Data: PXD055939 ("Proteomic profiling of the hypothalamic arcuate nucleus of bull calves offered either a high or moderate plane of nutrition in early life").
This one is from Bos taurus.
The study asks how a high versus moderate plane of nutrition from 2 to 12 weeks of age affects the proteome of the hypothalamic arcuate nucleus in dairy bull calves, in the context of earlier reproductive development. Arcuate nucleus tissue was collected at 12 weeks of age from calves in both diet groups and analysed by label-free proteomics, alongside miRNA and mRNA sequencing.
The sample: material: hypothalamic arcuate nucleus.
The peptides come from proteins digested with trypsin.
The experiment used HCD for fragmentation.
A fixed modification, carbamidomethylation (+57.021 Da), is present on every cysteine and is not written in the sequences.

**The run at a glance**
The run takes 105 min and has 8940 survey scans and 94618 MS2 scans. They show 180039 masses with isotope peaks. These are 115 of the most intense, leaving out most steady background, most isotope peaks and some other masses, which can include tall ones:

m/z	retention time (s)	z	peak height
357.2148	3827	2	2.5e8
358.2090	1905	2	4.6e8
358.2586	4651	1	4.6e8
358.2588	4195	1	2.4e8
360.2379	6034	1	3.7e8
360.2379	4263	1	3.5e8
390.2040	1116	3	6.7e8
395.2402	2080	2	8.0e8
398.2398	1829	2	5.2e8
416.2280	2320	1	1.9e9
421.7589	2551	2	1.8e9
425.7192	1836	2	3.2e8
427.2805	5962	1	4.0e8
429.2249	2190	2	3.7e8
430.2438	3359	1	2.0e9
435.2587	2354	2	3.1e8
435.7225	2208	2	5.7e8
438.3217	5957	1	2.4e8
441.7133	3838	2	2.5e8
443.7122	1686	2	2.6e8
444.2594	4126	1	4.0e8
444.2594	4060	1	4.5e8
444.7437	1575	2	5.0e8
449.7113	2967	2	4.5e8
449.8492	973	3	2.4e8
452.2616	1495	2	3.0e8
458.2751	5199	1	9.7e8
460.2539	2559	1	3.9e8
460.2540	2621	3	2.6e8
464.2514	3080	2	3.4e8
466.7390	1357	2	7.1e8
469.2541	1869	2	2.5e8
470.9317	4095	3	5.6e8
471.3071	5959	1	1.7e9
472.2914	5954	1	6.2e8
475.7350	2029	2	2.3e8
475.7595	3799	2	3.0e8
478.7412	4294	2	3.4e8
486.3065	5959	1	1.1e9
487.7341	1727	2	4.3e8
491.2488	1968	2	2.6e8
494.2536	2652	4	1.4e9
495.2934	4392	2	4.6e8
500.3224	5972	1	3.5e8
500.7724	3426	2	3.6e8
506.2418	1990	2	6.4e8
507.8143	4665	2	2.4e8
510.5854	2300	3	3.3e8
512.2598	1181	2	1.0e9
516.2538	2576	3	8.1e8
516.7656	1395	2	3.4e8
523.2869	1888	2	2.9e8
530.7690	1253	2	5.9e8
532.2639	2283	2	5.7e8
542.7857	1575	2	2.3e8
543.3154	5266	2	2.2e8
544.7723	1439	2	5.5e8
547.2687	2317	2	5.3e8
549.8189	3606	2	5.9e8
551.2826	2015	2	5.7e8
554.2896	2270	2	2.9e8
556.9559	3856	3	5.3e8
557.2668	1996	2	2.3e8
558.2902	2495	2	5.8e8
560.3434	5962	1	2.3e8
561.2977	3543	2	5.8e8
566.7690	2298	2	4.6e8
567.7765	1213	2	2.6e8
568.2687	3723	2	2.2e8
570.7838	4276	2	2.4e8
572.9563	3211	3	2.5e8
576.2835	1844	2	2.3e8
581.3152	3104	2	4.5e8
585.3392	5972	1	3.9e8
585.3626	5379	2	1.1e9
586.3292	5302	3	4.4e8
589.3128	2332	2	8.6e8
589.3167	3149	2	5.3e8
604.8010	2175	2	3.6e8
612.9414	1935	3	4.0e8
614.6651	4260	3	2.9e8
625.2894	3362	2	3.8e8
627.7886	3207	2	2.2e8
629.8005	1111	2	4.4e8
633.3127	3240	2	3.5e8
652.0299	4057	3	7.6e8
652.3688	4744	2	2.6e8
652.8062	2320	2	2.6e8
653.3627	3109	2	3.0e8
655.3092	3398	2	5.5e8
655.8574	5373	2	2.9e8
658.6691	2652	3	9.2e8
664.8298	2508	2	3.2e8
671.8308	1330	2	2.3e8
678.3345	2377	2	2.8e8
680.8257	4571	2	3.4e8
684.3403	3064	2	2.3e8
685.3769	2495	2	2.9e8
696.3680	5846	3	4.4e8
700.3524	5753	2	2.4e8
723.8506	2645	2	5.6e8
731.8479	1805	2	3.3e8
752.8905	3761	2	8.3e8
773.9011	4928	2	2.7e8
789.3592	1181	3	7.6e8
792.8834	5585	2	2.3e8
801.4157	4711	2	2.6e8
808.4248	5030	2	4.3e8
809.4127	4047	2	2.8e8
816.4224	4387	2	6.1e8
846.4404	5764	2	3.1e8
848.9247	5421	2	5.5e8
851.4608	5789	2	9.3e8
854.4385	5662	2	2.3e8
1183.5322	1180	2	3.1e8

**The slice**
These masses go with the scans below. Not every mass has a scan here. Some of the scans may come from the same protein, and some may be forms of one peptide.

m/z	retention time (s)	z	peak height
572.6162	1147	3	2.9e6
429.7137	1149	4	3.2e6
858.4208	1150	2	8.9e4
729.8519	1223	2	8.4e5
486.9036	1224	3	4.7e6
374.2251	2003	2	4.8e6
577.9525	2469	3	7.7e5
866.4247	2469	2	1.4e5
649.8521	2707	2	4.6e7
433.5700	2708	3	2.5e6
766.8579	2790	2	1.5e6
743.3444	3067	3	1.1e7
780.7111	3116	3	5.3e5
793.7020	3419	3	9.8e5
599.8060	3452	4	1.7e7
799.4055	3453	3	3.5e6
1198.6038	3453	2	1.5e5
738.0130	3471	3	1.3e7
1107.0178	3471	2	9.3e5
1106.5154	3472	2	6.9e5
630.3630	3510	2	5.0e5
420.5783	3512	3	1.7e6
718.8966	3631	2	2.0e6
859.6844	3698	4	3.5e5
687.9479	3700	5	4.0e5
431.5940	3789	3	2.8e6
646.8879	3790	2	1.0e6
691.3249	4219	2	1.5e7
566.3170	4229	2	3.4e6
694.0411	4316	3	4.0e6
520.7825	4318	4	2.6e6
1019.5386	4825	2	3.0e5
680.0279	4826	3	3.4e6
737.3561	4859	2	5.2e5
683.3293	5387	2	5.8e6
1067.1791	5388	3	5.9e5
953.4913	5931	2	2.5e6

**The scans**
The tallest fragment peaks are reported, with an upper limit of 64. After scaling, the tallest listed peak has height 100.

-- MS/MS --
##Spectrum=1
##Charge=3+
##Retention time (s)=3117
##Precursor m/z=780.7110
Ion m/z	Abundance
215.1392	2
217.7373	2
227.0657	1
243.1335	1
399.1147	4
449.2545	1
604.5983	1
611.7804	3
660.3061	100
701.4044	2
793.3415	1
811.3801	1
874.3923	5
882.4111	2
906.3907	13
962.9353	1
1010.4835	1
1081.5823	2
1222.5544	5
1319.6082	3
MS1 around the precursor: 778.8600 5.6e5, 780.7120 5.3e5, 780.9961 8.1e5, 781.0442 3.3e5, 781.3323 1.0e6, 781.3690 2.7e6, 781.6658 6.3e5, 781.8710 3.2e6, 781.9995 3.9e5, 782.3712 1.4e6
Peak labels: y10+ 1081.5823, y8++ 449.2545
Candidate: MEFHDQQELTPSPAEPLDKK
Estimated probability: 60%
Alternative assignments: other (40%)
Source protein: Microtubule-associated protein (MAP2, F1MEW3), if the peptide is right
Further peaks fit a co-eluting peptide: ELPPDQAEYCIAR, 2+, precursor 781.37. Ions: b2+ 243.1335, y6+ 811.3801, y7+ 882.4111, y10+ 1222.5544, y11+ 1319.6082

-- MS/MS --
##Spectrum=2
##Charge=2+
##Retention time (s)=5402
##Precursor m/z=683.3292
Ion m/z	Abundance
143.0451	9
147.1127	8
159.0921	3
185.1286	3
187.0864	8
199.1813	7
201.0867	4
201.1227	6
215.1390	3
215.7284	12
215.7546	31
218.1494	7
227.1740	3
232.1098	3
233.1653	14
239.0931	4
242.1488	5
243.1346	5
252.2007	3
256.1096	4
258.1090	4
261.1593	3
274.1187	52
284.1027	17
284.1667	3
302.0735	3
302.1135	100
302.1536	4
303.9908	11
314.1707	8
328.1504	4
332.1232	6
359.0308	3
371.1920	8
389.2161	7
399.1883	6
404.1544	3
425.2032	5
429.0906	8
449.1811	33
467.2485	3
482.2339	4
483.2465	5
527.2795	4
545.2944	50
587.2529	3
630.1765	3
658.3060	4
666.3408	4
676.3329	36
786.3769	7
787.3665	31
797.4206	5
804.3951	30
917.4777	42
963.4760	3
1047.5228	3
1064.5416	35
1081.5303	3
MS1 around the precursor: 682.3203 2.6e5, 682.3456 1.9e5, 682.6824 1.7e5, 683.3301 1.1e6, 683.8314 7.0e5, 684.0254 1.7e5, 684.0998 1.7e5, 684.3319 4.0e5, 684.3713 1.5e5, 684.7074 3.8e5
Peak labels: b2+ 302.1135, a2+ 274.1187, y5+ 545.2944, y8+ 917.4777, y6+ 676.3329, y9+ 1064.5416, b3+ 449.1811, y7-NH3+ 787.3665, y7+ 804.3951, b2-H2O+ 284.1027, FI-CO internal 233.1653, y1+ 147.1127, FIQ internal 389.2161, y2+ 218.1494, y7-H2O+ 786.3769, y2-NH3+ 201.1227, PTEA internal 399.1883, IQ internal 242.1488, PTE internal 328.1504, EA internal 201.0867, y5-H2O+ 527.2795, FI internal 261.1593, imm. W 159.0921, y9-NH3+ 1047.5228
Candidate: DWFIQMPTEAK
Estimated probability: 99%
Source protein: Microtubule-associated protein (MAP2, F1MEW3)

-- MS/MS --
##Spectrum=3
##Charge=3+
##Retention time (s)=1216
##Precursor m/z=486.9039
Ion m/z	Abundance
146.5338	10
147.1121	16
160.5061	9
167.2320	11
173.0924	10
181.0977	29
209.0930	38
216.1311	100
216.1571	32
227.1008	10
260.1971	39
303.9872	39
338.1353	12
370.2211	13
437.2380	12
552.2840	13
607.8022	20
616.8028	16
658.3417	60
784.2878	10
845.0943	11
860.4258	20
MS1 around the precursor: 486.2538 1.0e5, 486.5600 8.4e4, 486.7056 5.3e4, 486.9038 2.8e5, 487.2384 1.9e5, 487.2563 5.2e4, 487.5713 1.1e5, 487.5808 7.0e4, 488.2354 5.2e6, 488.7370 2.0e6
Peak labels: y6+ 658.3417, y2+ 260.1971, b2-H2O+ 209.0930, y11-H2O++ 607.8022, y1+ 147.1121, y11++ 616.8028, y10++ 552.2840, y8++ 437.2380, b3-H2O+ 338.1353, b2+ 227.1008
Candidate: EPETESKPGEDLK
Estimated probability: 99%
Source protein: Microtubule-associated protein (MAP2, F1MEW3)

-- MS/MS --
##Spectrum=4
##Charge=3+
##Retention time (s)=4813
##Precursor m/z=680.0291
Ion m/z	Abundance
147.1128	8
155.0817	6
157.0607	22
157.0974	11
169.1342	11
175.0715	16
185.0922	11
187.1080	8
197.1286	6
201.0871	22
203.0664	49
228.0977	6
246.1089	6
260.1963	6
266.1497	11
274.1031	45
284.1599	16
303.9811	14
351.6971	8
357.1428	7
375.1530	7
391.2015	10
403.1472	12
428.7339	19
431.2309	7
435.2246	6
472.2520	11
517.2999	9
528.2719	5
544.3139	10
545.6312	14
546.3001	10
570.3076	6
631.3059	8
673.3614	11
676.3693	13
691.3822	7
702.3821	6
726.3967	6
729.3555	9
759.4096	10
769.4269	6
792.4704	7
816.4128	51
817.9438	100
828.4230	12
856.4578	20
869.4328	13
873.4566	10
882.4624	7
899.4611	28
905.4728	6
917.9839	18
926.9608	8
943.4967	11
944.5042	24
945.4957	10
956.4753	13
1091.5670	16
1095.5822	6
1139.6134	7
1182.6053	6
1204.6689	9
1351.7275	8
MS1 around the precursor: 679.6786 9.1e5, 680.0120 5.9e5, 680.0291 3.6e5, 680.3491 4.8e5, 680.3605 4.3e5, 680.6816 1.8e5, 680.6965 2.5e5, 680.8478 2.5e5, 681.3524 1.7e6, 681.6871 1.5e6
Peak labels: b8+ 899.4611, y8+ 856.4578, y8++ 428.7339, PVS internal 284.1599, b7+ 828.4230, y9+ 943.4967, y9++ 472.2520, PVS-H2O internal 266.1497, y3+ 391.2015, y7+ 759.4096, b6+ 729.3555, y6++ 351.6971, y1+ 147.1128, y11+ 1139.6134, y6+ 702.3821, y11++ 570.3076, b10+ 1095.5822, b11+ 1182.6053
Candidate: KDEWGLVAPVSPGPLTPM(+15.99)K
Estimated probability: 99%
Source protein: Microtubule-associated protein (MAP2, F1MEW3)

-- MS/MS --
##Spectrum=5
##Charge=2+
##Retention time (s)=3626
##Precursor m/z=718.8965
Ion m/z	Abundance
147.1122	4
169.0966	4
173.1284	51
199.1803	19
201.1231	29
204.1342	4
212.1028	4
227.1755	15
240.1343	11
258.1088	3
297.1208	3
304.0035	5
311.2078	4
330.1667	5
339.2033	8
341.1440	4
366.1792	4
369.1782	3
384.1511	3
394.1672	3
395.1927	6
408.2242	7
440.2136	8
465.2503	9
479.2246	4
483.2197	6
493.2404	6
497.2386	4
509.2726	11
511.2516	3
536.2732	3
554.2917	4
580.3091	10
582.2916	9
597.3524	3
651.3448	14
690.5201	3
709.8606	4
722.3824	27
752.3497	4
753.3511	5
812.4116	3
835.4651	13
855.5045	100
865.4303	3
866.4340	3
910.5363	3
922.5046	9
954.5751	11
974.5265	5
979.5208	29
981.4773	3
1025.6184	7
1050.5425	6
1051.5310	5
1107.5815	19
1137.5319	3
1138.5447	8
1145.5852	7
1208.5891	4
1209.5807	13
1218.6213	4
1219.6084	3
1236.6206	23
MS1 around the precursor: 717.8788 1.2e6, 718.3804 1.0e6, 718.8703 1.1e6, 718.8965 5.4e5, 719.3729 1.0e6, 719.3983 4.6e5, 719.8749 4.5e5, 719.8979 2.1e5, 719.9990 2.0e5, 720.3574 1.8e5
Peak labels: y9+ 855.5045, APA internal 240.1343, y10+ 954.5751, b7+ 582.2916, PAAV internal 339.2033, y11+ 1025.6184, b6+ 483.2197, b4+ 341.1440, a7+ 554.2917, y13++ 597.3524, b5-H2O+ 394.1672
Candidate: GDAPAAVPAGGVSVLR
Estimated probability: 90%
Source protein: Kelch repeat and BTB domain containing 11 (KBTBD11, E1BF13)
Further peaks fit a co-eluting peptide: TVEGAGSIAAATGFGK, 2+, precursor 718.87. Ions: y1+ 147.1122, b2+ 201.1231, y2+ 204.1342, b3+ 330.1667, y4+ 408.2242, y5+ 509.2726, y6+ 580.3091, y7+ 651.3448, y8+ 722.3824, y9+ 835.4651, y10+ 922.5046, y11+ 979.5208, y13+ 1107.5815, y14+ 1236.6206

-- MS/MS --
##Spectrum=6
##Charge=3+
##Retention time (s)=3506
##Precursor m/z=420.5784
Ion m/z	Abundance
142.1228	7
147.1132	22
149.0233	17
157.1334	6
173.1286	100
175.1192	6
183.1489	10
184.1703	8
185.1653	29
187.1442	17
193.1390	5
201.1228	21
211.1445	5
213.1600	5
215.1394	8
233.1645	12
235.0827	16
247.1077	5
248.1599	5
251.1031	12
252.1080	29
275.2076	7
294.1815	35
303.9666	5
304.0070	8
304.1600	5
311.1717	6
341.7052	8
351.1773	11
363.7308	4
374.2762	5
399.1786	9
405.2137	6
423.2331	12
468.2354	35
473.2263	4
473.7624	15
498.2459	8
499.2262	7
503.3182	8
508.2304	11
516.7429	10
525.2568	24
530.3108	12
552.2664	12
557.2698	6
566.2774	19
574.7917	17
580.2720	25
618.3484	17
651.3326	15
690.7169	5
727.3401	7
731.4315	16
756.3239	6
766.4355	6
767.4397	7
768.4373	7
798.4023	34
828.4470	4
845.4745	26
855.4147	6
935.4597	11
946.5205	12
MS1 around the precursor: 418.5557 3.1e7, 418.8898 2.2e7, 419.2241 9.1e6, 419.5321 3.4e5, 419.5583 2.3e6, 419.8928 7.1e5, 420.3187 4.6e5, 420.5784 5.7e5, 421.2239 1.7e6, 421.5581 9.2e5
Peak labels: a2+ 173.1286, y7+ 845.4745, y1+ 147.1132, b2+ 201.1228, y5+ 618.3484, y6+ 731.4315, y8++ 473.7624, y8+ 946.5205, y9++ 530.3108, y7++ 423.2331, y4+ 503.3182, y2+ 275.2076, y3+ 374.2762, y7-NH3+ 828.4470
Candidate: SLLTNLDEVKK
Estimated probability: 99%
Source protein: Programmed cell death 6-interacting protein (PDCD6IP, E1BKM4)
Further peaks fit a co-eluting peptide: LVNHFVEEFK, 3+, precursor 421.22. Ions: b2+ 213.1600, y2+ 294.1815, y4+ 552.2664, y5+ 651.3326, y6+ 798.4023, y7+ 935.4597

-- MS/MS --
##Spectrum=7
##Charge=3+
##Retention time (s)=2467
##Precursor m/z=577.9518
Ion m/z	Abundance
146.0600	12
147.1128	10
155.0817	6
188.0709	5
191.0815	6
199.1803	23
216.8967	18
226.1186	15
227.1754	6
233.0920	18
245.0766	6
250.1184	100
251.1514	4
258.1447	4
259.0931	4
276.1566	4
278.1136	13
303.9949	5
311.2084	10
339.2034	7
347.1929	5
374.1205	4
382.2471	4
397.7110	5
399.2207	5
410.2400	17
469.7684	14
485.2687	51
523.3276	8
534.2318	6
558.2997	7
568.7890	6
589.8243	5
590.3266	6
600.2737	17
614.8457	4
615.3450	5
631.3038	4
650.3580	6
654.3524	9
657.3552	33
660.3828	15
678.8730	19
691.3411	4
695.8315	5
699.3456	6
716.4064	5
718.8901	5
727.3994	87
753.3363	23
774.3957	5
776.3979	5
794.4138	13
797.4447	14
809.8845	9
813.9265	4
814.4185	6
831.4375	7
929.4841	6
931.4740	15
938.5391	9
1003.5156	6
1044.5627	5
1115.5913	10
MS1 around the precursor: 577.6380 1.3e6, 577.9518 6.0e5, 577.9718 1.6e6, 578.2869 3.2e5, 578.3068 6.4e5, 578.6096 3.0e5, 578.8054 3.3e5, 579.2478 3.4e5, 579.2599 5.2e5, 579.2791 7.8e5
Peak labels: a2+ 199.1803, y13++ 753.3363, y1+ 147.1128, y14++ 809.8845, y7+ 831.4375, y9+ 1003.5156, b2+ 227.1754, y6+ 716.4064, y12++ 695.8315, y11++ 631.3038
Candidate: LLDEEEATDNDLRAK
Estimated probability: 90%
Source protein: Programmed cell death 6-interacting protein (PDCD6IP, E1BKM4)

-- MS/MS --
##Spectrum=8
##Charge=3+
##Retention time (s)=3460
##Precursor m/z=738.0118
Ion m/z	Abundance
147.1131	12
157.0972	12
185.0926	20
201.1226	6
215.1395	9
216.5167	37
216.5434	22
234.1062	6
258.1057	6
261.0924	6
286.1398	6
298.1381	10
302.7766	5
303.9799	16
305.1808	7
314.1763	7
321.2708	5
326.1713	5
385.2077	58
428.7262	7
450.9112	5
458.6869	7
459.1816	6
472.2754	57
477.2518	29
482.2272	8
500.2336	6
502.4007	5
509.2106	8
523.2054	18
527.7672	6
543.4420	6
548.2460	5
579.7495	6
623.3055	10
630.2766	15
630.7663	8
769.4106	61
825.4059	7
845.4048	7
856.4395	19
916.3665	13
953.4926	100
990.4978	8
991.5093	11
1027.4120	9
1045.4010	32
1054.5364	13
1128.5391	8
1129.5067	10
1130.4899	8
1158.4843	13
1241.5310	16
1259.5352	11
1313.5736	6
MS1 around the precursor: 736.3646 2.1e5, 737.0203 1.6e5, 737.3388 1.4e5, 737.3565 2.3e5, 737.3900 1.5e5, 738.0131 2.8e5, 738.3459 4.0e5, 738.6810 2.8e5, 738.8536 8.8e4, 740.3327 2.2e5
Peak labels: y9+ 953.4926, y7+ 769.4106, y7++ 385.2077, y4+ 472.2754, b8+ 1045.4010, y9++ 477.2518, PS internal 185.0926, y8+ 856.4395, b8++ 523.2054, b10-H2O+ 1241.5310, b10++ 630.2766, b9+ 1158.4843, y10+ 1054.5364, b7+ 916.3665, PS-CO internal 157.0972, y1+ 147.1131, b10+ 1259.5352, PAE internal 298.1381, PAEPLD internal 623.3055, b8-H2O+ 1027.4120, LT internal 215.1395, PSPAE internal 482.2272, HDQQ internal 509.2106, a9+ 1130.4899, y8++ 428.7262, b7++ 458.6869, y15-H2O++ 825.4059, y10++ 527.7672, b2+ 261.0924, TPS internal 286.1398, QE internal 258.1057, b9++ 579.7495, PLD internal 326.1713
Candidate: MEFHDQQELTPSPAEPLDK
Estimated probability: 99%
Source protein: Microtubule-associated protein (MAP2, F1MEW3)

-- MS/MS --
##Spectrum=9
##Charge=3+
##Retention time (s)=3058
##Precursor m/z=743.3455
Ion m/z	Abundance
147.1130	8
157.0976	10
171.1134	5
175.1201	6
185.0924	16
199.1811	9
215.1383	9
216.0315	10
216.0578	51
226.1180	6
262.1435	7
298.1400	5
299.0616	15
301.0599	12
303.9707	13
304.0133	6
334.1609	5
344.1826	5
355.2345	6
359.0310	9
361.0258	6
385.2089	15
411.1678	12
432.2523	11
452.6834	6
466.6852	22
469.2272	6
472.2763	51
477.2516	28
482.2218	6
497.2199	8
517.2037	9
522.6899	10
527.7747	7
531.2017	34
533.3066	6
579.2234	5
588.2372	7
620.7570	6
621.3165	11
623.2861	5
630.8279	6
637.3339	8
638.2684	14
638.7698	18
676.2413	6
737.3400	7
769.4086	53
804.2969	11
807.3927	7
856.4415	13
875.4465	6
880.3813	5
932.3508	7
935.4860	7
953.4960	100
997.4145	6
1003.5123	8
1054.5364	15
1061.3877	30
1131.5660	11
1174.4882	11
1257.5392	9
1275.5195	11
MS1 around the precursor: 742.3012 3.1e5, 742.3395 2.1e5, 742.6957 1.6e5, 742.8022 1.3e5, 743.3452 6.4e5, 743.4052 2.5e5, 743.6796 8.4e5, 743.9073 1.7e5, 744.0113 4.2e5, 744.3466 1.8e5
Against scan 8, this peptide measures about 16.00 Da heavier. Shared peaks include scan 8's y4+, y7+, y7++, y8+, y9+, y9++, y10+ and y10++. Moved by the same mass, divided by the ion's charge: scan 8's b7+ to 932.3508, b7++ to 466.6852, b8+ to 1061.3877, b8++ to 531.2017, b9+ to 1174.4882.
Peak labels: y9+ 953.4960, y7+ 769.4086, y4+ 472.2763, b8++ 531.2017, b8+ 1061.3877, y9++ 477.2516, b7++ 466.6852, b10++ iso1 638.7698, PS internal 185.0924, y7++ 385.2089, y10+ 1054.5364, b10++ 638.2684, y8+ 856.4415, b9+ 1174.4882, b10+ 1275.5195, b6+ 804.2969, PS-CO internal 157.0976, b8-NH3++ 522.6899, LT internal 215.1383, y1+ 147.1130, y2+ 262.1435, b7+ 932.3508, prec-H2O+++ 737.3400, y10++ 527.7747, y9-H2O+ 935.4860, PSPAE internal 482.2218, b5+ 676.2413, PAE internal 298.1400, ELT internal 344.1826
Candidate: M(+15.99)EFHDQQELTPSPAEPLDK
Estimated probability: 99%
Source protein: Microtubule-associated protein (MAP2, F1MEW3)

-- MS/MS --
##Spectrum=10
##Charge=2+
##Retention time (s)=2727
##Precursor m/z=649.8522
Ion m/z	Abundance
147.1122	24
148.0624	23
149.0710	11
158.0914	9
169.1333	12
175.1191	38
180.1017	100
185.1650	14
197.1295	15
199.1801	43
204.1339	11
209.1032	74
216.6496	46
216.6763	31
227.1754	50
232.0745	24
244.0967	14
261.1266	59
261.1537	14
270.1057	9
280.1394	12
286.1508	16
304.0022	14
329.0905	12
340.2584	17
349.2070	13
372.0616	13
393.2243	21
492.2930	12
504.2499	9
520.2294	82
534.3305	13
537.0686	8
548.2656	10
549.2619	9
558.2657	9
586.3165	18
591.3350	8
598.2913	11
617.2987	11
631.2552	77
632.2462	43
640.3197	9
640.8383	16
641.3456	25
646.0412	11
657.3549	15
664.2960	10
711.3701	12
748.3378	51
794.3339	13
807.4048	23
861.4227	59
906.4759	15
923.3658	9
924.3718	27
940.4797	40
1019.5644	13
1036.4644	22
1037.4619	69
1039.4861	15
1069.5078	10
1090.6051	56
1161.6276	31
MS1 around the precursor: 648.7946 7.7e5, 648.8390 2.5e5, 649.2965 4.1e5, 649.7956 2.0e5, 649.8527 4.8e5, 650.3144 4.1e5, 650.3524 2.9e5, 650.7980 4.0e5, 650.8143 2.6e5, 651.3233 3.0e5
Peak labels: b2+ 209.1032, y10+ 1090.6051, y11+ 1161.6276, prec-NH3++ 641.3456, y1+ 147.1122, y7+ 807.4048, b4+ 393.2243, prec-H2O++ 640.8383, y8+ 906.4759, y3+ 349.2070, y9+ 1019.5644, b3+ 280.1394, b5+ 492.2930, y5+ 591.3350
Candidate: HAALVSELETTK
Estimated probability: 99%
Source protein: Microtubule-associated protein (MAP2, F1MEW3)

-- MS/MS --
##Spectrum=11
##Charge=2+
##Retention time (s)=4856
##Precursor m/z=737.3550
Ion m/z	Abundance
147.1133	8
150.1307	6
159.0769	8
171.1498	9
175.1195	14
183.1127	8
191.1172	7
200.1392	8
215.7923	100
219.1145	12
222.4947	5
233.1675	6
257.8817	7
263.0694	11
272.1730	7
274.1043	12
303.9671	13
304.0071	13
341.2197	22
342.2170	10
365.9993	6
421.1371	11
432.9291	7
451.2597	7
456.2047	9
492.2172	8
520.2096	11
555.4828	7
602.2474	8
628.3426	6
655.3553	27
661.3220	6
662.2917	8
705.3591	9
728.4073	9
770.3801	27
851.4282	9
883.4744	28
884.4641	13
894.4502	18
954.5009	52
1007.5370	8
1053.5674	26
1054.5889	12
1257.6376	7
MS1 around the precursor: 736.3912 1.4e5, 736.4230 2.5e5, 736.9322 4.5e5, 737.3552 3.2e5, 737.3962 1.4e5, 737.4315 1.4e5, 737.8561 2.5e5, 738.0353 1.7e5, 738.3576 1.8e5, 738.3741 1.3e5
Peak labels: y8+ 954.5009, y7+ 883.4744, y5+ 655.3553, y6+ 770.3801, y9+ 1053.5674, y1+ 175.1195, b3+ 274.1043, b4+ 421.1371, b5+ 520.2096, prec-CH4SO++ 705.3591, b5-CH4SO+ 456.2047, b2+ 159.0769, y3+ 451.2597
Candidate: SADM(+15.99)VALDGFIYR
Estimated probability: 99%
Source protein: Kelch repeat and BTB domain containing 11 (KBTBD11, E1BF13)

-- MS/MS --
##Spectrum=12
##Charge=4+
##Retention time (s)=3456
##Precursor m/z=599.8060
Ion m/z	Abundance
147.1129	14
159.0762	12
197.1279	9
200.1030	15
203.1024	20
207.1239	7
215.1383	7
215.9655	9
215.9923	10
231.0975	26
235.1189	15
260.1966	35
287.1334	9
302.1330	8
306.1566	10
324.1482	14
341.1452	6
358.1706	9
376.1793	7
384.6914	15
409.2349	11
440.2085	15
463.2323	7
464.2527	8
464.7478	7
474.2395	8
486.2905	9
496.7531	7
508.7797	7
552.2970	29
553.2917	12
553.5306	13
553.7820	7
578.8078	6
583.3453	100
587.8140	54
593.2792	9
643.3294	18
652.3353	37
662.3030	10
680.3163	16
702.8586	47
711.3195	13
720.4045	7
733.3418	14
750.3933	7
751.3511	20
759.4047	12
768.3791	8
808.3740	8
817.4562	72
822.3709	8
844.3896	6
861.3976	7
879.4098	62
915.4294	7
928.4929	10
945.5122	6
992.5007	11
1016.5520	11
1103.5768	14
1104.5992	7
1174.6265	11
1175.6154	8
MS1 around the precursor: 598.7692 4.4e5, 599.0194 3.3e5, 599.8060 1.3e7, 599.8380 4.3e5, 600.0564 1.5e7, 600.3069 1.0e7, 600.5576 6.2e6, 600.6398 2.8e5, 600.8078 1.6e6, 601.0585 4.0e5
Peak labels: y5+ 583.3453, y7+ 817.4562, b8+ 879.4098, y11++ 587.8140, y13++ 702.8586, y12++ 652.3353, y2+ 260.1966, y10++ 552.2970, TE internal 231.0975, TE-CO internal 203.1024, b7+ 751.3511, y12-H2O++ 643.3294, b6+ 680.3163, AQ internal 200.1030, b8++ 440.2085, PH internal 235.1189, y1+ 147.1129, y10+ 1103.5768, b7-H2O+ 733.3418, HW internal 324.1482, y14++ 759.4047, SA internal 159.0762, y7++ 409.2349, b9+ 992.5007, y9+ 1016.5520, y11+ 1174.6265, b6-H2O+ 662.3030, b3+ 306.1566, y8-NH3+ 928.4929, b5+ 593.2792, LT-H2O internal 197.1279, ASAQ internal 358.1706, y4+ 486.2905, SAQ internal 287.1334, y8-H2O++ 464.2527, TEA internal 302.1330, y9++ 508.7797, b9++ 496.7531, y8-NH3++ 464.7478, y6+ 720.4045, b7++ 376.1793, y14-H2O++ 750.3933, b8-H2O+ 861.3976, PH-CO internal 207.1239, LT internal 215.1383, y11-H2O++ 578.8078, y8+ 945.5122
Candidate: APHWTSAQLTEASAQPHPPEIK
Estimated probability: 99%
Source protein: Microtubule-associated protein (MAP2, F1MEW3)

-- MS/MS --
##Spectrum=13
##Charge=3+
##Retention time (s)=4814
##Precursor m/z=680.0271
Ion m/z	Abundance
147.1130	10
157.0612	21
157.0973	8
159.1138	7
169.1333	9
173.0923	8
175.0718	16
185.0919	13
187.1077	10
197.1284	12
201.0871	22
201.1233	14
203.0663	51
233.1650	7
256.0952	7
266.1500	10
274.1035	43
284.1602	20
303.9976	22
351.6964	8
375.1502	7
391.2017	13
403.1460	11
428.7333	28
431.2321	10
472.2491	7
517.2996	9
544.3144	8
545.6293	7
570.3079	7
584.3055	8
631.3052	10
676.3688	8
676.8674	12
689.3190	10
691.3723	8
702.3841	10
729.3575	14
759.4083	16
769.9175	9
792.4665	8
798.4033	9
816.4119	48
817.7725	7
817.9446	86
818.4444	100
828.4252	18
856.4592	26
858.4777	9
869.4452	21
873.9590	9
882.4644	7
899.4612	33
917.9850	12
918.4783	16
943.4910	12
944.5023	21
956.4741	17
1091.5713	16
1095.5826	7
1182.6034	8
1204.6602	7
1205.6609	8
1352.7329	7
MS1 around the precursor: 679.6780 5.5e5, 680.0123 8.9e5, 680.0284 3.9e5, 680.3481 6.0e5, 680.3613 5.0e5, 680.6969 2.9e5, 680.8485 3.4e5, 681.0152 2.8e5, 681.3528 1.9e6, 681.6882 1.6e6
The same precursor as scan 4 and at about the same time. The peaks in common include scan 4's y6+, y6++, y7+, y8+, y8++, y9+, y9++ and y11++.
Peak labels: b8+ 899.4612, y8++ 428.7333, y8+ 856.4592, PVS internal 284.1602, b7+ 828.4252, y7+ 759.4083, b6+ 729.3575, y3+ 391.2017, y9+ 943.4910, y6+ 702.3841, PVS-H2O internal 266.1500, y1+ 147.1130, y8-CH4SO+ 792.4665, y6++ 351.6964, y9++ 472.2491, y11++ 570.3079, b10+ 1095.5826
Candidate: KDEWGLVAPVSPGPLTPM(+15.99)K
Estimated probability: 99%
Source protein: Microtubule-associated protein (MAP2, F1MEW3)

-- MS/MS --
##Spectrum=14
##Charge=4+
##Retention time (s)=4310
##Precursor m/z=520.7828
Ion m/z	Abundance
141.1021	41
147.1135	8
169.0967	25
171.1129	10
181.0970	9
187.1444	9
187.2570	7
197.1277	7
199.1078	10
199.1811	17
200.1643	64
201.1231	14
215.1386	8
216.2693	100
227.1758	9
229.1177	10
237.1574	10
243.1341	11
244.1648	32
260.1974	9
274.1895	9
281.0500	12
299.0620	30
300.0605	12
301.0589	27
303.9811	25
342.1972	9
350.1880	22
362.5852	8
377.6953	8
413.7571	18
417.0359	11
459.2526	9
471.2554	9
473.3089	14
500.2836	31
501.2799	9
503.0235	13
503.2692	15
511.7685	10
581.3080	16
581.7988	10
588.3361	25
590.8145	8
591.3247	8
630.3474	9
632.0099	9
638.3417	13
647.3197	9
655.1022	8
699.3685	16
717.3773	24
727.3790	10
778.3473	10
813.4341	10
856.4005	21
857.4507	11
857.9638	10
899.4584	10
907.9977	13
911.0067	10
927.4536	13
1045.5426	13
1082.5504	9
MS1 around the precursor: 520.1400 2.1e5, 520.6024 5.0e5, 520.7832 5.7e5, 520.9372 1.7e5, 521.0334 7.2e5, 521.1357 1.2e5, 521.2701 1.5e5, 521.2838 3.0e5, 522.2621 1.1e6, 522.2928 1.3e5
Peak labels: a2+ 141.1021, y2+ 244.1648, y5+ 588.3361, b2+ 169.0967, y6+ 717.3773, y6-H2O++ 350.1880, y6-H2O+ 699.3685, y4+ 473.3089, y17++ 907.9977, y19++++ 503.0235, y10+ 1045.5426, y16++ 857.4507, y17-NH3++ 899.4584, y7-NH3+ 813.4341, y4++ 237.1574, y14++ 727.3790, y8++ 459.2526, y12++ 630.3474, y1+ 147.1135
Candidate: APPTLFGHTLGASLEDTKPK
Estimated probability: 99%
Source protein: Microtubule-associated protein (MAP2, F1MEW3)

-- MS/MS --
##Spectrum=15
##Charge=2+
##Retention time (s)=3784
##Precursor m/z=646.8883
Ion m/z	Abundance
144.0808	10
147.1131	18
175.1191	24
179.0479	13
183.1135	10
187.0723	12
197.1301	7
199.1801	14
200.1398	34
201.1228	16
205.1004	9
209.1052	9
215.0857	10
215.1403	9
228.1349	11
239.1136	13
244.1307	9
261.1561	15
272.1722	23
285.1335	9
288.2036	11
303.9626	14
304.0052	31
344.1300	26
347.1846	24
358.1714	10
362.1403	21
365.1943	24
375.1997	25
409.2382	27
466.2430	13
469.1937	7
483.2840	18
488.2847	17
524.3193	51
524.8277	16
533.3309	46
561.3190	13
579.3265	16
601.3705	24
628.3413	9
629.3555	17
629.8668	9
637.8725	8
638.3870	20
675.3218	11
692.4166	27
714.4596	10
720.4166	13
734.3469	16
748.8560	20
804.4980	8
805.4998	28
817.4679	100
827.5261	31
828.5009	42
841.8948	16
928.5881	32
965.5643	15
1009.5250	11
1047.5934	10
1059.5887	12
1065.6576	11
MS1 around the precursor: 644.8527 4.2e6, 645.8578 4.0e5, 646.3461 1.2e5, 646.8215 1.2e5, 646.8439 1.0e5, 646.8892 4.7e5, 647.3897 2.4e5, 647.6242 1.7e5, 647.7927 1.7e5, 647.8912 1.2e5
Peak labels: y9-H2O++ 524.3193, y9++ 533.3309, a2+ 200.1398, y8+ 928.5881, y7+ 827.5261, b7+ 805.4998, b6+ 692.4166, y3+ 375.1997, b3+ 365.1943, b3-H2O+ 347.1846, y5+ 601.3705, prec-NH3++ 638.3870, y1+ 147.1131, y4+ 488.2847, b5+ 579.3265, y2+ 261.1561, HT internal 239.1136, b4+ 466.2430, b5-H2O+ 561.3190, b2+ 228.1349, y9+ 1065.6576, y6+ 714.4596, y3-NH3+ 358.1714, y2-NH3+ 244.1307, TL internal 215.1403, TL-H2O internal 197.1301
Candidate: NLHTLILINNK
Estimated probability: 99%
Source protein: Decorin (DCN, P21793)

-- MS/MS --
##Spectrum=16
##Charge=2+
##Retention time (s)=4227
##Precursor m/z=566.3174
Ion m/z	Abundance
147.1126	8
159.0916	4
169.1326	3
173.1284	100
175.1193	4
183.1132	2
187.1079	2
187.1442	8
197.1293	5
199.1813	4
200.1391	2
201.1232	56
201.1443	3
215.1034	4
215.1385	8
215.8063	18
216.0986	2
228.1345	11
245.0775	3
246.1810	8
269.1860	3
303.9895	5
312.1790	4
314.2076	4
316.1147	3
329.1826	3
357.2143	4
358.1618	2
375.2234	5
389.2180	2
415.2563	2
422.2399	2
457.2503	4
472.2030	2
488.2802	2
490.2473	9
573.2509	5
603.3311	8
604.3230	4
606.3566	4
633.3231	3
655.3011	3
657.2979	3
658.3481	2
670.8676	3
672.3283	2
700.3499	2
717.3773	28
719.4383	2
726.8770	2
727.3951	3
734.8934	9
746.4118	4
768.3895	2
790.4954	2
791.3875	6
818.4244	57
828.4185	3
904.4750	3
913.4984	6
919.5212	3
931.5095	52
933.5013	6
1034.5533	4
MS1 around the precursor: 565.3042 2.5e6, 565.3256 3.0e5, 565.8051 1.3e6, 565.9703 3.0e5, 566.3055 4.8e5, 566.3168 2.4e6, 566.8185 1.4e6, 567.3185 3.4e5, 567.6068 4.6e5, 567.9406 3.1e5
Against scan 6, the neutral mass is about 128.09 Da lighter. Recurring here: that scan's b2+ and y1+. Moved by the same mass: scan 6's y3+ to 246.1810 (y2+ here), y4+ to 375.2234 (y3+ here), y5+ to 490.2473 (y4+ here), y6+ to 603.3311 (y5+ here), y7+ to 717.3773 (y6+ here).
Peak labels: a2+ 173.1284, y7+ 818.4244, b2+ 201.1232, y8+ 931.5095, y6+ 717.3773, NL internal 228.1345, y4+ 490.2473, y5+ 603.3311, y2+ 246.1810, LT internal 215.1385, LT-CO internal 187.1442, y1+ 147.1126, y8-H2O+ 913.4984, y3+ 375.2234, LT-H2O internal 197.1293, y3-H2O+ 357.2143, b3+ 314.2076, y8-H2O++ 457.2503, DE internal 245.0775, LTN internal 329.1826, b2-H2O+ 183.1132, NL-CO internal 200.1391, TN internal 216.0986, y6-NH3+ 700.3499, b4+ 415.2563, LDE internal 358.1618, NLDE internal 472.2030
Candidate: SLLTNLDEVK
Estimated probability: 99%
Source protein: Programmed cell death 6-interacting protein (PDCD6IP, E1BKM4)

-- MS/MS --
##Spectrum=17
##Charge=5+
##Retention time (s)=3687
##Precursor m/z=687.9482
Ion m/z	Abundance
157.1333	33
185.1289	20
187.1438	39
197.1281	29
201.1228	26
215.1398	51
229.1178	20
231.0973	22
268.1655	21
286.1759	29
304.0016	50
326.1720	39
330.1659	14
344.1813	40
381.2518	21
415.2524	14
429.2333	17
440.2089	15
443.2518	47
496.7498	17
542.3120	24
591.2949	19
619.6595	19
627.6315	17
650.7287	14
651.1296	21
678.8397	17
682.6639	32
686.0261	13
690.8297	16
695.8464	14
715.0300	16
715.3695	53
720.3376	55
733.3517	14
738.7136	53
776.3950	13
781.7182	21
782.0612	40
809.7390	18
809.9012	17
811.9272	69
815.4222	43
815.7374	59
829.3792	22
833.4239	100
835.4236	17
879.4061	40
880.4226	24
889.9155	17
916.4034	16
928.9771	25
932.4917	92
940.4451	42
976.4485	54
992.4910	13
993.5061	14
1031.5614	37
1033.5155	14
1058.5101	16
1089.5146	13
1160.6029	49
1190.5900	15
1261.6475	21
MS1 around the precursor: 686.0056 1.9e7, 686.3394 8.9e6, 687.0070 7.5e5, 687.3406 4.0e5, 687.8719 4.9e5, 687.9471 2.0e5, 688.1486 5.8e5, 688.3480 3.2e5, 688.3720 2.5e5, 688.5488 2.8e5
Against scan 12, the neutral mass is about 1039.51 Da heavier. Shared peaks include that scan's b8+, b8++, b9+ and b9++. Shifted by that mass, divided by the ion's charge: scan 12's y7++ to 928.9771 (y18++ here).
Peak labels: y16++ 811.9272, y22+++ 738.7136, y9+ 815.4222, b8+ 879.4061, y18++ 928.9771, y23+++ 781.7182, y18+++ 619.6595, b9++ 496.7498, b13++ 690.8297, y21+++ 715.0300, y11+ 1058.5101, b8++ 440.2089, b7-H2O+ 733.3517, b9+ 992.4910, y20+++ 686.0261
Candidate: APHWTSAQLTEASAQPHPPEIKDQGGAGEGLVR
Estimated probability: 90%
Source protein: Microtubule-associated protein (MAP2, F1MEW3)
Further peaks fit a co-eluting peptide: ITEVVLEEDVTK, 2+, precursor 687.87. Ions: b2+ 215.1398, b3+ 344.1813, b4+ 443.2518, y5+ 591.2949, y6+ 720.3376, y7+ 833.4239, y8+ 932.4917, y9+ 1031.5614, y10+ 1160.6029, y11+ 1261.6475

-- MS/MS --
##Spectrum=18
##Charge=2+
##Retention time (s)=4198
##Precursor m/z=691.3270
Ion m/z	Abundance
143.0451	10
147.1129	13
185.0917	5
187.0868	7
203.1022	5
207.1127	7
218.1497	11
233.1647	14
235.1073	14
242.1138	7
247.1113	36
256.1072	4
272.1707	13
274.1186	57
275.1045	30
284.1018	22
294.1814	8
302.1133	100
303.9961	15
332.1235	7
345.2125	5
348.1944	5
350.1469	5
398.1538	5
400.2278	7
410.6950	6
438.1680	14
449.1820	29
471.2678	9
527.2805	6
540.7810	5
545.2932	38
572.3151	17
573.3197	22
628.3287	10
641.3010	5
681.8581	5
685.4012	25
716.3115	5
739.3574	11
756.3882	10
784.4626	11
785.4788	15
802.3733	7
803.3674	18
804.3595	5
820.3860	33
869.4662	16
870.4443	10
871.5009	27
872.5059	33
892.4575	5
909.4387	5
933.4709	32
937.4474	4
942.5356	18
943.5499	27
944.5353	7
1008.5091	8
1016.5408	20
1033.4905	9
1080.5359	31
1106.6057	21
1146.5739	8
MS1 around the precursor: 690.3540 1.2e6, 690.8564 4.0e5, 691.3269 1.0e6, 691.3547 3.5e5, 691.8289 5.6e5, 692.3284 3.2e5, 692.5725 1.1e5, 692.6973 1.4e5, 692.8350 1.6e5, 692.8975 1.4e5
Relative to scan 2, the neutral mass is about 16.00 Da heavier. Recurring here: that scan's b2+, b3+, y1+, y2+ and y5+. Shifted by that mass: scan 2's y7+ to 820.3860, y8+ to 933.4709, y9+ to 1080.5359.
Peak labels: b2+ 302.1133, a2+ 274.1186, y5+ 545.2932, y7+ 820.3860, y8+ 933.4709, y9+ 1080.5359, b3+ 449.1820, b2-H2O+ 284.1018, y9-CH4SO+ 1016.5408, y7-NH3+ 803.3674, y8-CH4SO+ 869.4662, y1+ 147.1129, y2+ 218.1497, y7-CH4SO+ 756.3882, y6-CH4SO+ 628.3287, y7-H2O+ 802.3733, y7++ 410.6950, y5-H2O+ 527.2805
Candidate: DWFIQM(+15.99)PTEAK
Estimated probability: 99%
Source protein: Microtubule-associated protein (MAP2, F1MEW3)

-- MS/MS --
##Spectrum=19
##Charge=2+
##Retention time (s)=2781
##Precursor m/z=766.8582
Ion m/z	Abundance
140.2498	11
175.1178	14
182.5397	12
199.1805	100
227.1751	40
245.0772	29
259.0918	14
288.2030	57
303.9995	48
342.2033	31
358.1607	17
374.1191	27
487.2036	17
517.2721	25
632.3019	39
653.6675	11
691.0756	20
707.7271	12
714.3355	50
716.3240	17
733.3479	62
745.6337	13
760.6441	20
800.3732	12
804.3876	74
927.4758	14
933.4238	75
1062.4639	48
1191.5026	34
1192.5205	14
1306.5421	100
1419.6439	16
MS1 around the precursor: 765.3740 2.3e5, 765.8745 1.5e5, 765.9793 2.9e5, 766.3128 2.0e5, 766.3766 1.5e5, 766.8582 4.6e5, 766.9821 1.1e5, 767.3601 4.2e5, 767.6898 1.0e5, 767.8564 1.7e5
Relative to scan 7, the neutral mass is about 199.13 Da lighter. Recurring here: scan 7's b2+. Moved by the same mass: scan 7's y6+ to 517.2721 (y4+ here), y7+ to 632.3019 (y5+ here), y9+ to 804.3876 (y7+ here).
Peak labels: y11+ 1306.5421, a2+ 199.1805, y8+ 933.4238, y7+ 804.3876, y6+ 733.3479, y2+ 288.2030, y9+ 1062.4639, b2+ 227.1751, y5+ 632.3019, y10+ 1191.5026, b3+ 342.2033, DE internal 245.0772, DEE internal 374.1191, y4+ 517.2721, y6-NH3+ 716.3240, LDEE internal 487.2036, LDE internal 358.1607, y12+ 1419.6439, y1+ 175.1178, EE internal 259.0918, b7+ 800.3732
Candidate: LLDEEEATDNDLR
Estimated probability: 99%
Source protein: Programmed cell death 6-interacting protein (PDCD6IP, E1BKM4)

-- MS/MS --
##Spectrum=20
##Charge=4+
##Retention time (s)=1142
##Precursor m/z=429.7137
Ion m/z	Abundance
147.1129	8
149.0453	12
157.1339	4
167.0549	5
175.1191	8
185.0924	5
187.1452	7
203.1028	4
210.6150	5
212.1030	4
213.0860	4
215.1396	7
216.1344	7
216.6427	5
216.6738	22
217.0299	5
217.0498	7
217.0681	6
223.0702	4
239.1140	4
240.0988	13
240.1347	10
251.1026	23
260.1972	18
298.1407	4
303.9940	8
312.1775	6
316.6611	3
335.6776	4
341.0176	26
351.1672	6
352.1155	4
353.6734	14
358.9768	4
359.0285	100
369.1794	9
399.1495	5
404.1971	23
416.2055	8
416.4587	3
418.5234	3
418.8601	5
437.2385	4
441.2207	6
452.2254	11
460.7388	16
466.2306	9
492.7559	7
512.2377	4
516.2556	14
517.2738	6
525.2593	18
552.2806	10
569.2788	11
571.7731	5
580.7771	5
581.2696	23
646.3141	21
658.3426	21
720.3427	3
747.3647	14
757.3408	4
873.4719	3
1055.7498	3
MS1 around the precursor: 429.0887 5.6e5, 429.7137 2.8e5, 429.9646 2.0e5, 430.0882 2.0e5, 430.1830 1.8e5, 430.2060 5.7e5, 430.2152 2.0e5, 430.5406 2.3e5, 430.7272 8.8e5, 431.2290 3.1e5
Against scan 3, this peptide measures about 257.14 Da heavier. The peaks in common include scan 3's y1+, y2+, y6+, y8++ and y10++.
Peak labels: y6+ 658.3426, y2+ 260.1972, b10-H2O++ 569.2788, b2-H2O+ 240.1347, y10++ 552.2806, b3-H2O+ 369.1794, b4-H2O+ 466.2306, y1+ 147.1129, y9-H2O++ 492.7559, b3-H2O++ 185.0924, y8++ 437.2385, b5-H2O++ 298.1407, y8+ 873.4719
Candidate: EKEPETESKPGEDLK
Estimated probability: 90%
Source protein: Microtubule-associated protein (MAP2, F1MEW3)

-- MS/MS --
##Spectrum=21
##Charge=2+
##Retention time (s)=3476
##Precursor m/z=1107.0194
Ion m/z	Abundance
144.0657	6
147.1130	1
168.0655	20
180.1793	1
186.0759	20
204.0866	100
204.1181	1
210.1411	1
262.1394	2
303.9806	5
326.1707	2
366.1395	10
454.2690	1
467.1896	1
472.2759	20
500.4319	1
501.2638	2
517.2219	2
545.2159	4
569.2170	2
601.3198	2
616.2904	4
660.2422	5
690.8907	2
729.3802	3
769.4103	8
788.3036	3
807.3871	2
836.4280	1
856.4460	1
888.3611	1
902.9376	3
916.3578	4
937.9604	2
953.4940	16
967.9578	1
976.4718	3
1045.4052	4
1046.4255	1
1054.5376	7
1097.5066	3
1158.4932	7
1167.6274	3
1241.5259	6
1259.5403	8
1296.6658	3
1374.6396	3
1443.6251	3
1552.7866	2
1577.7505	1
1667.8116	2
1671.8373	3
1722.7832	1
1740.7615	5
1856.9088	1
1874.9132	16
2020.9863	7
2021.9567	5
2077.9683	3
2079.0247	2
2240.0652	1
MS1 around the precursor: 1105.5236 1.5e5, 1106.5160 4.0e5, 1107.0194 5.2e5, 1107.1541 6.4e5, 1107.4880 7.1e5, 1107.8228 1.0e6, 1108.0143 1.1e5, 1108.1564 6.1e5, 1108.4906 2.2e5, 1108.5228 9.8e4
Peak labels: y4+ 472.2759, y9+ 953.4940, y7+ 769.4103, b10+ 1259.5403, b9+ 1158.4932, y10+ 1054.5376, b10-H2O+ 1241.5259, b15+ 1740.7615, b5+ 660.2422, b8+ 1045.4052, b4+ 545.2159, b7+ 916.3578, y17++ 976.4718, y12+ 1296.6658, prec-H2O++ 1097.5066, y11+ 1167.6274, b6+ 788.3036, b12+ 1443.6251, y16++ 902.9376, y15+ 1667.8116, PLD internal 326.1707, y2+ 262.1394, y5+ 601.3198, a4+ 517.2219, y14+ 1552.7866, y4-H2O+ 454.2690, y8+ 856.4460, y1+ 147.1130, y17-NH3++ 967.9578, a7+ 888.3611
Candidate: MEFHDQQELTPSPAEPLDK selected as M+1
Estimated probability: 99%
Source protein: Microtubule-associated protein (MAP2, F1MEW3)

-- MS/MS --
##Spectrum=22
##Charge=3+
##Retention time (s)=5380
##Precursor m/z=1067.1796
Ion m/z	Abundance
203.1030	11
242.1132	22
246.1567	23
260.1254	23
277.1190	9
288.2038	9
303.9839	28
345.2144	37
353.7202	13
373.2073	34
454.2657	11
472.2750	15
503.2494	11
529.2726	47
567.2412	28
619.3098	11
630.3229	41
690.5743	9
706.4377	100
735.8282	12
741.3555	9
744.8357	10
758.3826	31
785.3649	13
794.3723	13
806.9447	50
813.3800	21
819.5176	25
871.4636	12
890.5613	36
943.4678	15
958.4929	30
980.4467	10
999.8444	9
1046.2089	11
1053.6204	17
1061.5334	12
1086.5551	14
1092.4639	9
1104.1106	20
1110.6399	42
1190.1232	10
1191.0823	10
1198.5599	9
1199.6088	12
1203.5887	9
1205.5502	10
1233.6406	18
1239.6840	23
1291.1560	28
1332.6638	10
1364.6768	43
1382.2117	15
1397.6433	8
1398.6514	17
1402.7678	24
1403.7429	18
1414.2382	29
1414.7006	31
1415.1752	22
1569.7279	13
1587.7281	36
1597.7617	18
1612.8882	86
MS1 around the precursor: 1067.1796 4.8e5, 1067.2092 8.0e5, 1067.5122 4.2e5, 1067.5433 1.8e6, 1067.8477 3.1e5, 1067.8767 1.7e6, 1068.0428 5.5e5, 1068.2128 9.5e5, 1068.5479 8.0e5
Peak labels: y5+ 529.2726, y6+ 630.3229, y7+ 758.3826, y9+ 958.4929, y2+ 246.1567, b8+ 813.3800, y10+ 1086.5551, y8+ 871.4636, y7-NH3+ 741.3555
Candidate: FVPPGEGEPGAGDAGLEGSFELQSLQTPADAR
Estimated probability: 90%
Source protein: Kelch repeat and BTB domain containing 11 (KBTBD11, E1BF13)
Further peaks fit a co-eluting peptide: TTGIVM(+15.99)DSGDGVTHTVPIYEGYALPHAILR, 3+, precursor 1067.21. Ions: b2+ 203.1030, b3+ 260.1254, y2+ 288.2038, b4+ 373.2073, b5+ 472.2750, b6+ 619.3098, y6+ 706.4377, y7+ 819.5176, y8+ 890.5613, y9+ 1053.6204, y10+ 1110.6399, y11+ 1239.6840, b16+ 1587.7281, y14+ 1612.8882

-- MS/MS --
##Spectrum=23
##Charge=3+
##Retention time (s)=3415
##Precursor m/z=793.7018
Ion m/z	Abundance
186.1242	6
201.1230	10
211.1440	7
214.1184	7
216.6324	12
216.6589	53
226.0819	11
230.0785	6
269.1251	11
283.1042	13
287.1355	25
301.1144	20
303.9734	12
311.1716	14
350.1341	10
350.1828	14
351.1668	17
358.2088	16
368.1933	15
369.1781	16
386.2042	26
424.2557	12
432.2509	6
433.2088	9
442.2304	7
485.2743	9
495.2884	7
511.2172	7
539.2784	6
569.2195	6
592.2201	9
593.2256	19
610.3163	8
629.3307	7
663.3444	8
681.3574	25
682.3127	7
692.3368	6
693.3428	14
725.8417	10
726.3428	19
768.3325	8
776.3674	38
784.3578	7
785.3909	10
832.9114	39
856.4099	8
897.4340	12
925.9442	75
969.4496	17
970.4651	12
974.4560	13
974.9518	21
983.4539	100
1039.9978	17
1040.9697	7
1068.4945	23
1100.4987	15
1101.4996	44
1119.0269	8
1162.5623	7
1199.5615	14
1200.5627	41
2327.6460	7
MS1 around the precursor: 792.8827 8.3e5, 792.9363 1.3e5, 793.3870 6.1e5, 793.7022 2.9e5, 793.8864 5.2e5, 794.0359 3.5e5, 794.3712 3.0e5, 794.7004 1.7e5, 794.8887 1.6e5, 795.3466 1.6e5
Peak labels: y18++ 983.4539, y17++ 925.9442, y15++ 832.9114, y14++ 776.3674, y20++ 1068.4945, y18-NH3++ 974.9518, b3+ 301.1144, y19++ 1039.9978, b3-H2O+ 283.1042, y9-NH3+ 974.4560, y4++ 216.6324, y16++ 897.4340, b2-H2O+ 226.0819, y13++ 725.8417, b5-H2O+ 511.2172, b6-NH3+ 569.2195, y4+ 432.2509
Candidate: ENGIN(+0.98)GELTSTDRETAEEVSAR
Estimated probability: 90%
Source protein: Microtubule-associated protein (MAP2, F1MEW3)

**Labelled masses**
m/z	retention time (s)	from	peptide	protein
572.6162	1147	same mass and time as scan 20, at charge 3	EKEPETESKPGEDLK	MAP2
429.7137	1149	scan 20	EKEPETESKPGEDLK	MAP2
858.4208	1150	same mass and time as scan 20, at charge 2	EKEPETESKPGEDLK	MAP2
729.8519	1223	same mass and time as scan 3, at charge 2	EPETESKPGEDLK	MAP2
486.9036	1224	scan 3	EPETESKPGEDLK	MAP2
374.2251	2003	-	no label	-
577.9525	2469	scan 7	LLDEEEATDNDLRAK	PDCD6IP
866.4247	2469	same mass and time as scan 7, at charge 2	LLDEEEATDNDLRAK	PDCD6IP
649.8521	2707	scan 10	HAALVSELETTK	MAP2
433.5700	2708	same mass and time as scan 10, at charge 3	HAALVSELETTK	MAP2
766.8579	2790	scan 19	LLDEEEATDNDLR	PDCD6IP
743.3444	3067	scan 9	M(+15.99)EFHDQQELTPSPAEPLDK	MAP2
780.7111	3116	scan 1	MEFHDQQELTPSPAEPLDKK (uncertain)	MAP2, if the peptide is right
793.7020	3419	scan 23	ENGIN(+0.98)GELTSTDRETAEEVSAR	MAP2
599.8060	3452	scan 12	APHWTSAQLTEASAQPHPPEIK	MAP2
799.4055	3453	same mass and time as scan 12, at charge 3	APHWTSAQLTEASAQPHPPEIK	MAP2
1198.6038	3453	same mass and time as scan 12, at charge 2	APHWTSAQLTEASAQPHPPEIK	MAP2
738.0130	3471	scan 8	MEFHDQQELTPSPAEPLDK	MAP2
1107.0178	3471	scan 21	MEFHDQQELTPSPAEPLDK selected as M+1	MAP2
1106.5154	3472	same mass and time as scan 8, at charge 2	MEFHDQQELTPSPAEPLDK	MAP2
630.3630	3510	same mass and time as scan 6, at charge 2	SLLTNLDEVKK	PDCD6IP
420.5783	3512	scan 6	SLLTNLDEVKK	PDCD6IP
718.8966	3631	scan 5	GDAPAAVPAGGVSVLR	KBTBD11
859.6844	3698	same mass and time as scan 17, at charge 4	APHWTSAQLTEASAQPHPPEIKDQGGAGEGLVR	MAP2
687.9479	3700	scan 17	APHWTSAQLTEASAQPHPPEIKDQGGAGEGLVR	MAP2
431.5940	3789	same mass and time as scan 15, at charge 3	NLHTLILINNK	DCN
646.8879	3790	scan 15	NLHTLILINNK	DCN
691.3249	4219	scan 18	DWFIQM(+15.99)PTEAK	MAP2
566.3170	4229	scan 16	SLLTNLDEVK	PDCD6IP
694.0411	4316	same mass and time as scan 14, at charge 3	APPTLFGHTLGASLEDTKPK	MAP2
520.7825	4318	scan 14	APPTLFGHTLGASLEDTKPK	MAP2
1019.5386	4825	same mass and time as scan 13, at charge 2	KDEWGLVAPVSPGPLTPM(+15.99)K	MAP2
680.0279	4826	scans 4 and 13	KDEWGLVAPVSPGPLTPM(+15.99)K	MAP2
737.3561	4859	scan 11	SADM(+15.99)VALDGFIYR	KBTBD11
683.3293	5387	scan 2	DWFIQMPTEAK	MAP2
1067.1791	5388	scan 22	FVPPGEGEPGAGDAGLEGSFELQSLQTPADAR	KBTBD11
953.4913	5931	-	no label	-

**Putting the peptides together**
- Scans 2, 3, 4, 8, 9, 10, 12, 13, 14, 17, 18, 20, 21 and 23: 10 peptides of Microtubule-associated protein (MAP2, F1MEW3). These scans cover residues 11-43, 72-93, 324-342, 344-370, 386-405 and 429-458 of its 2001 residues. Scan 1 may belong here too.
- Scans 5, 11 and 22: 3 peptides of Kelch repeat and BTB domain containing 11 (KBTBD11, E1BF13). These scans cover residues 505-517, 525-540 and 587-618 of its 641 residues.
- Scans 6, 7, 16 and 19: 4 peptides of Programmed cell death 6-interacting protein (PDCD6IP, E1BKM4). These scans cover residues 462-476 and 559-569 of its 880 residues.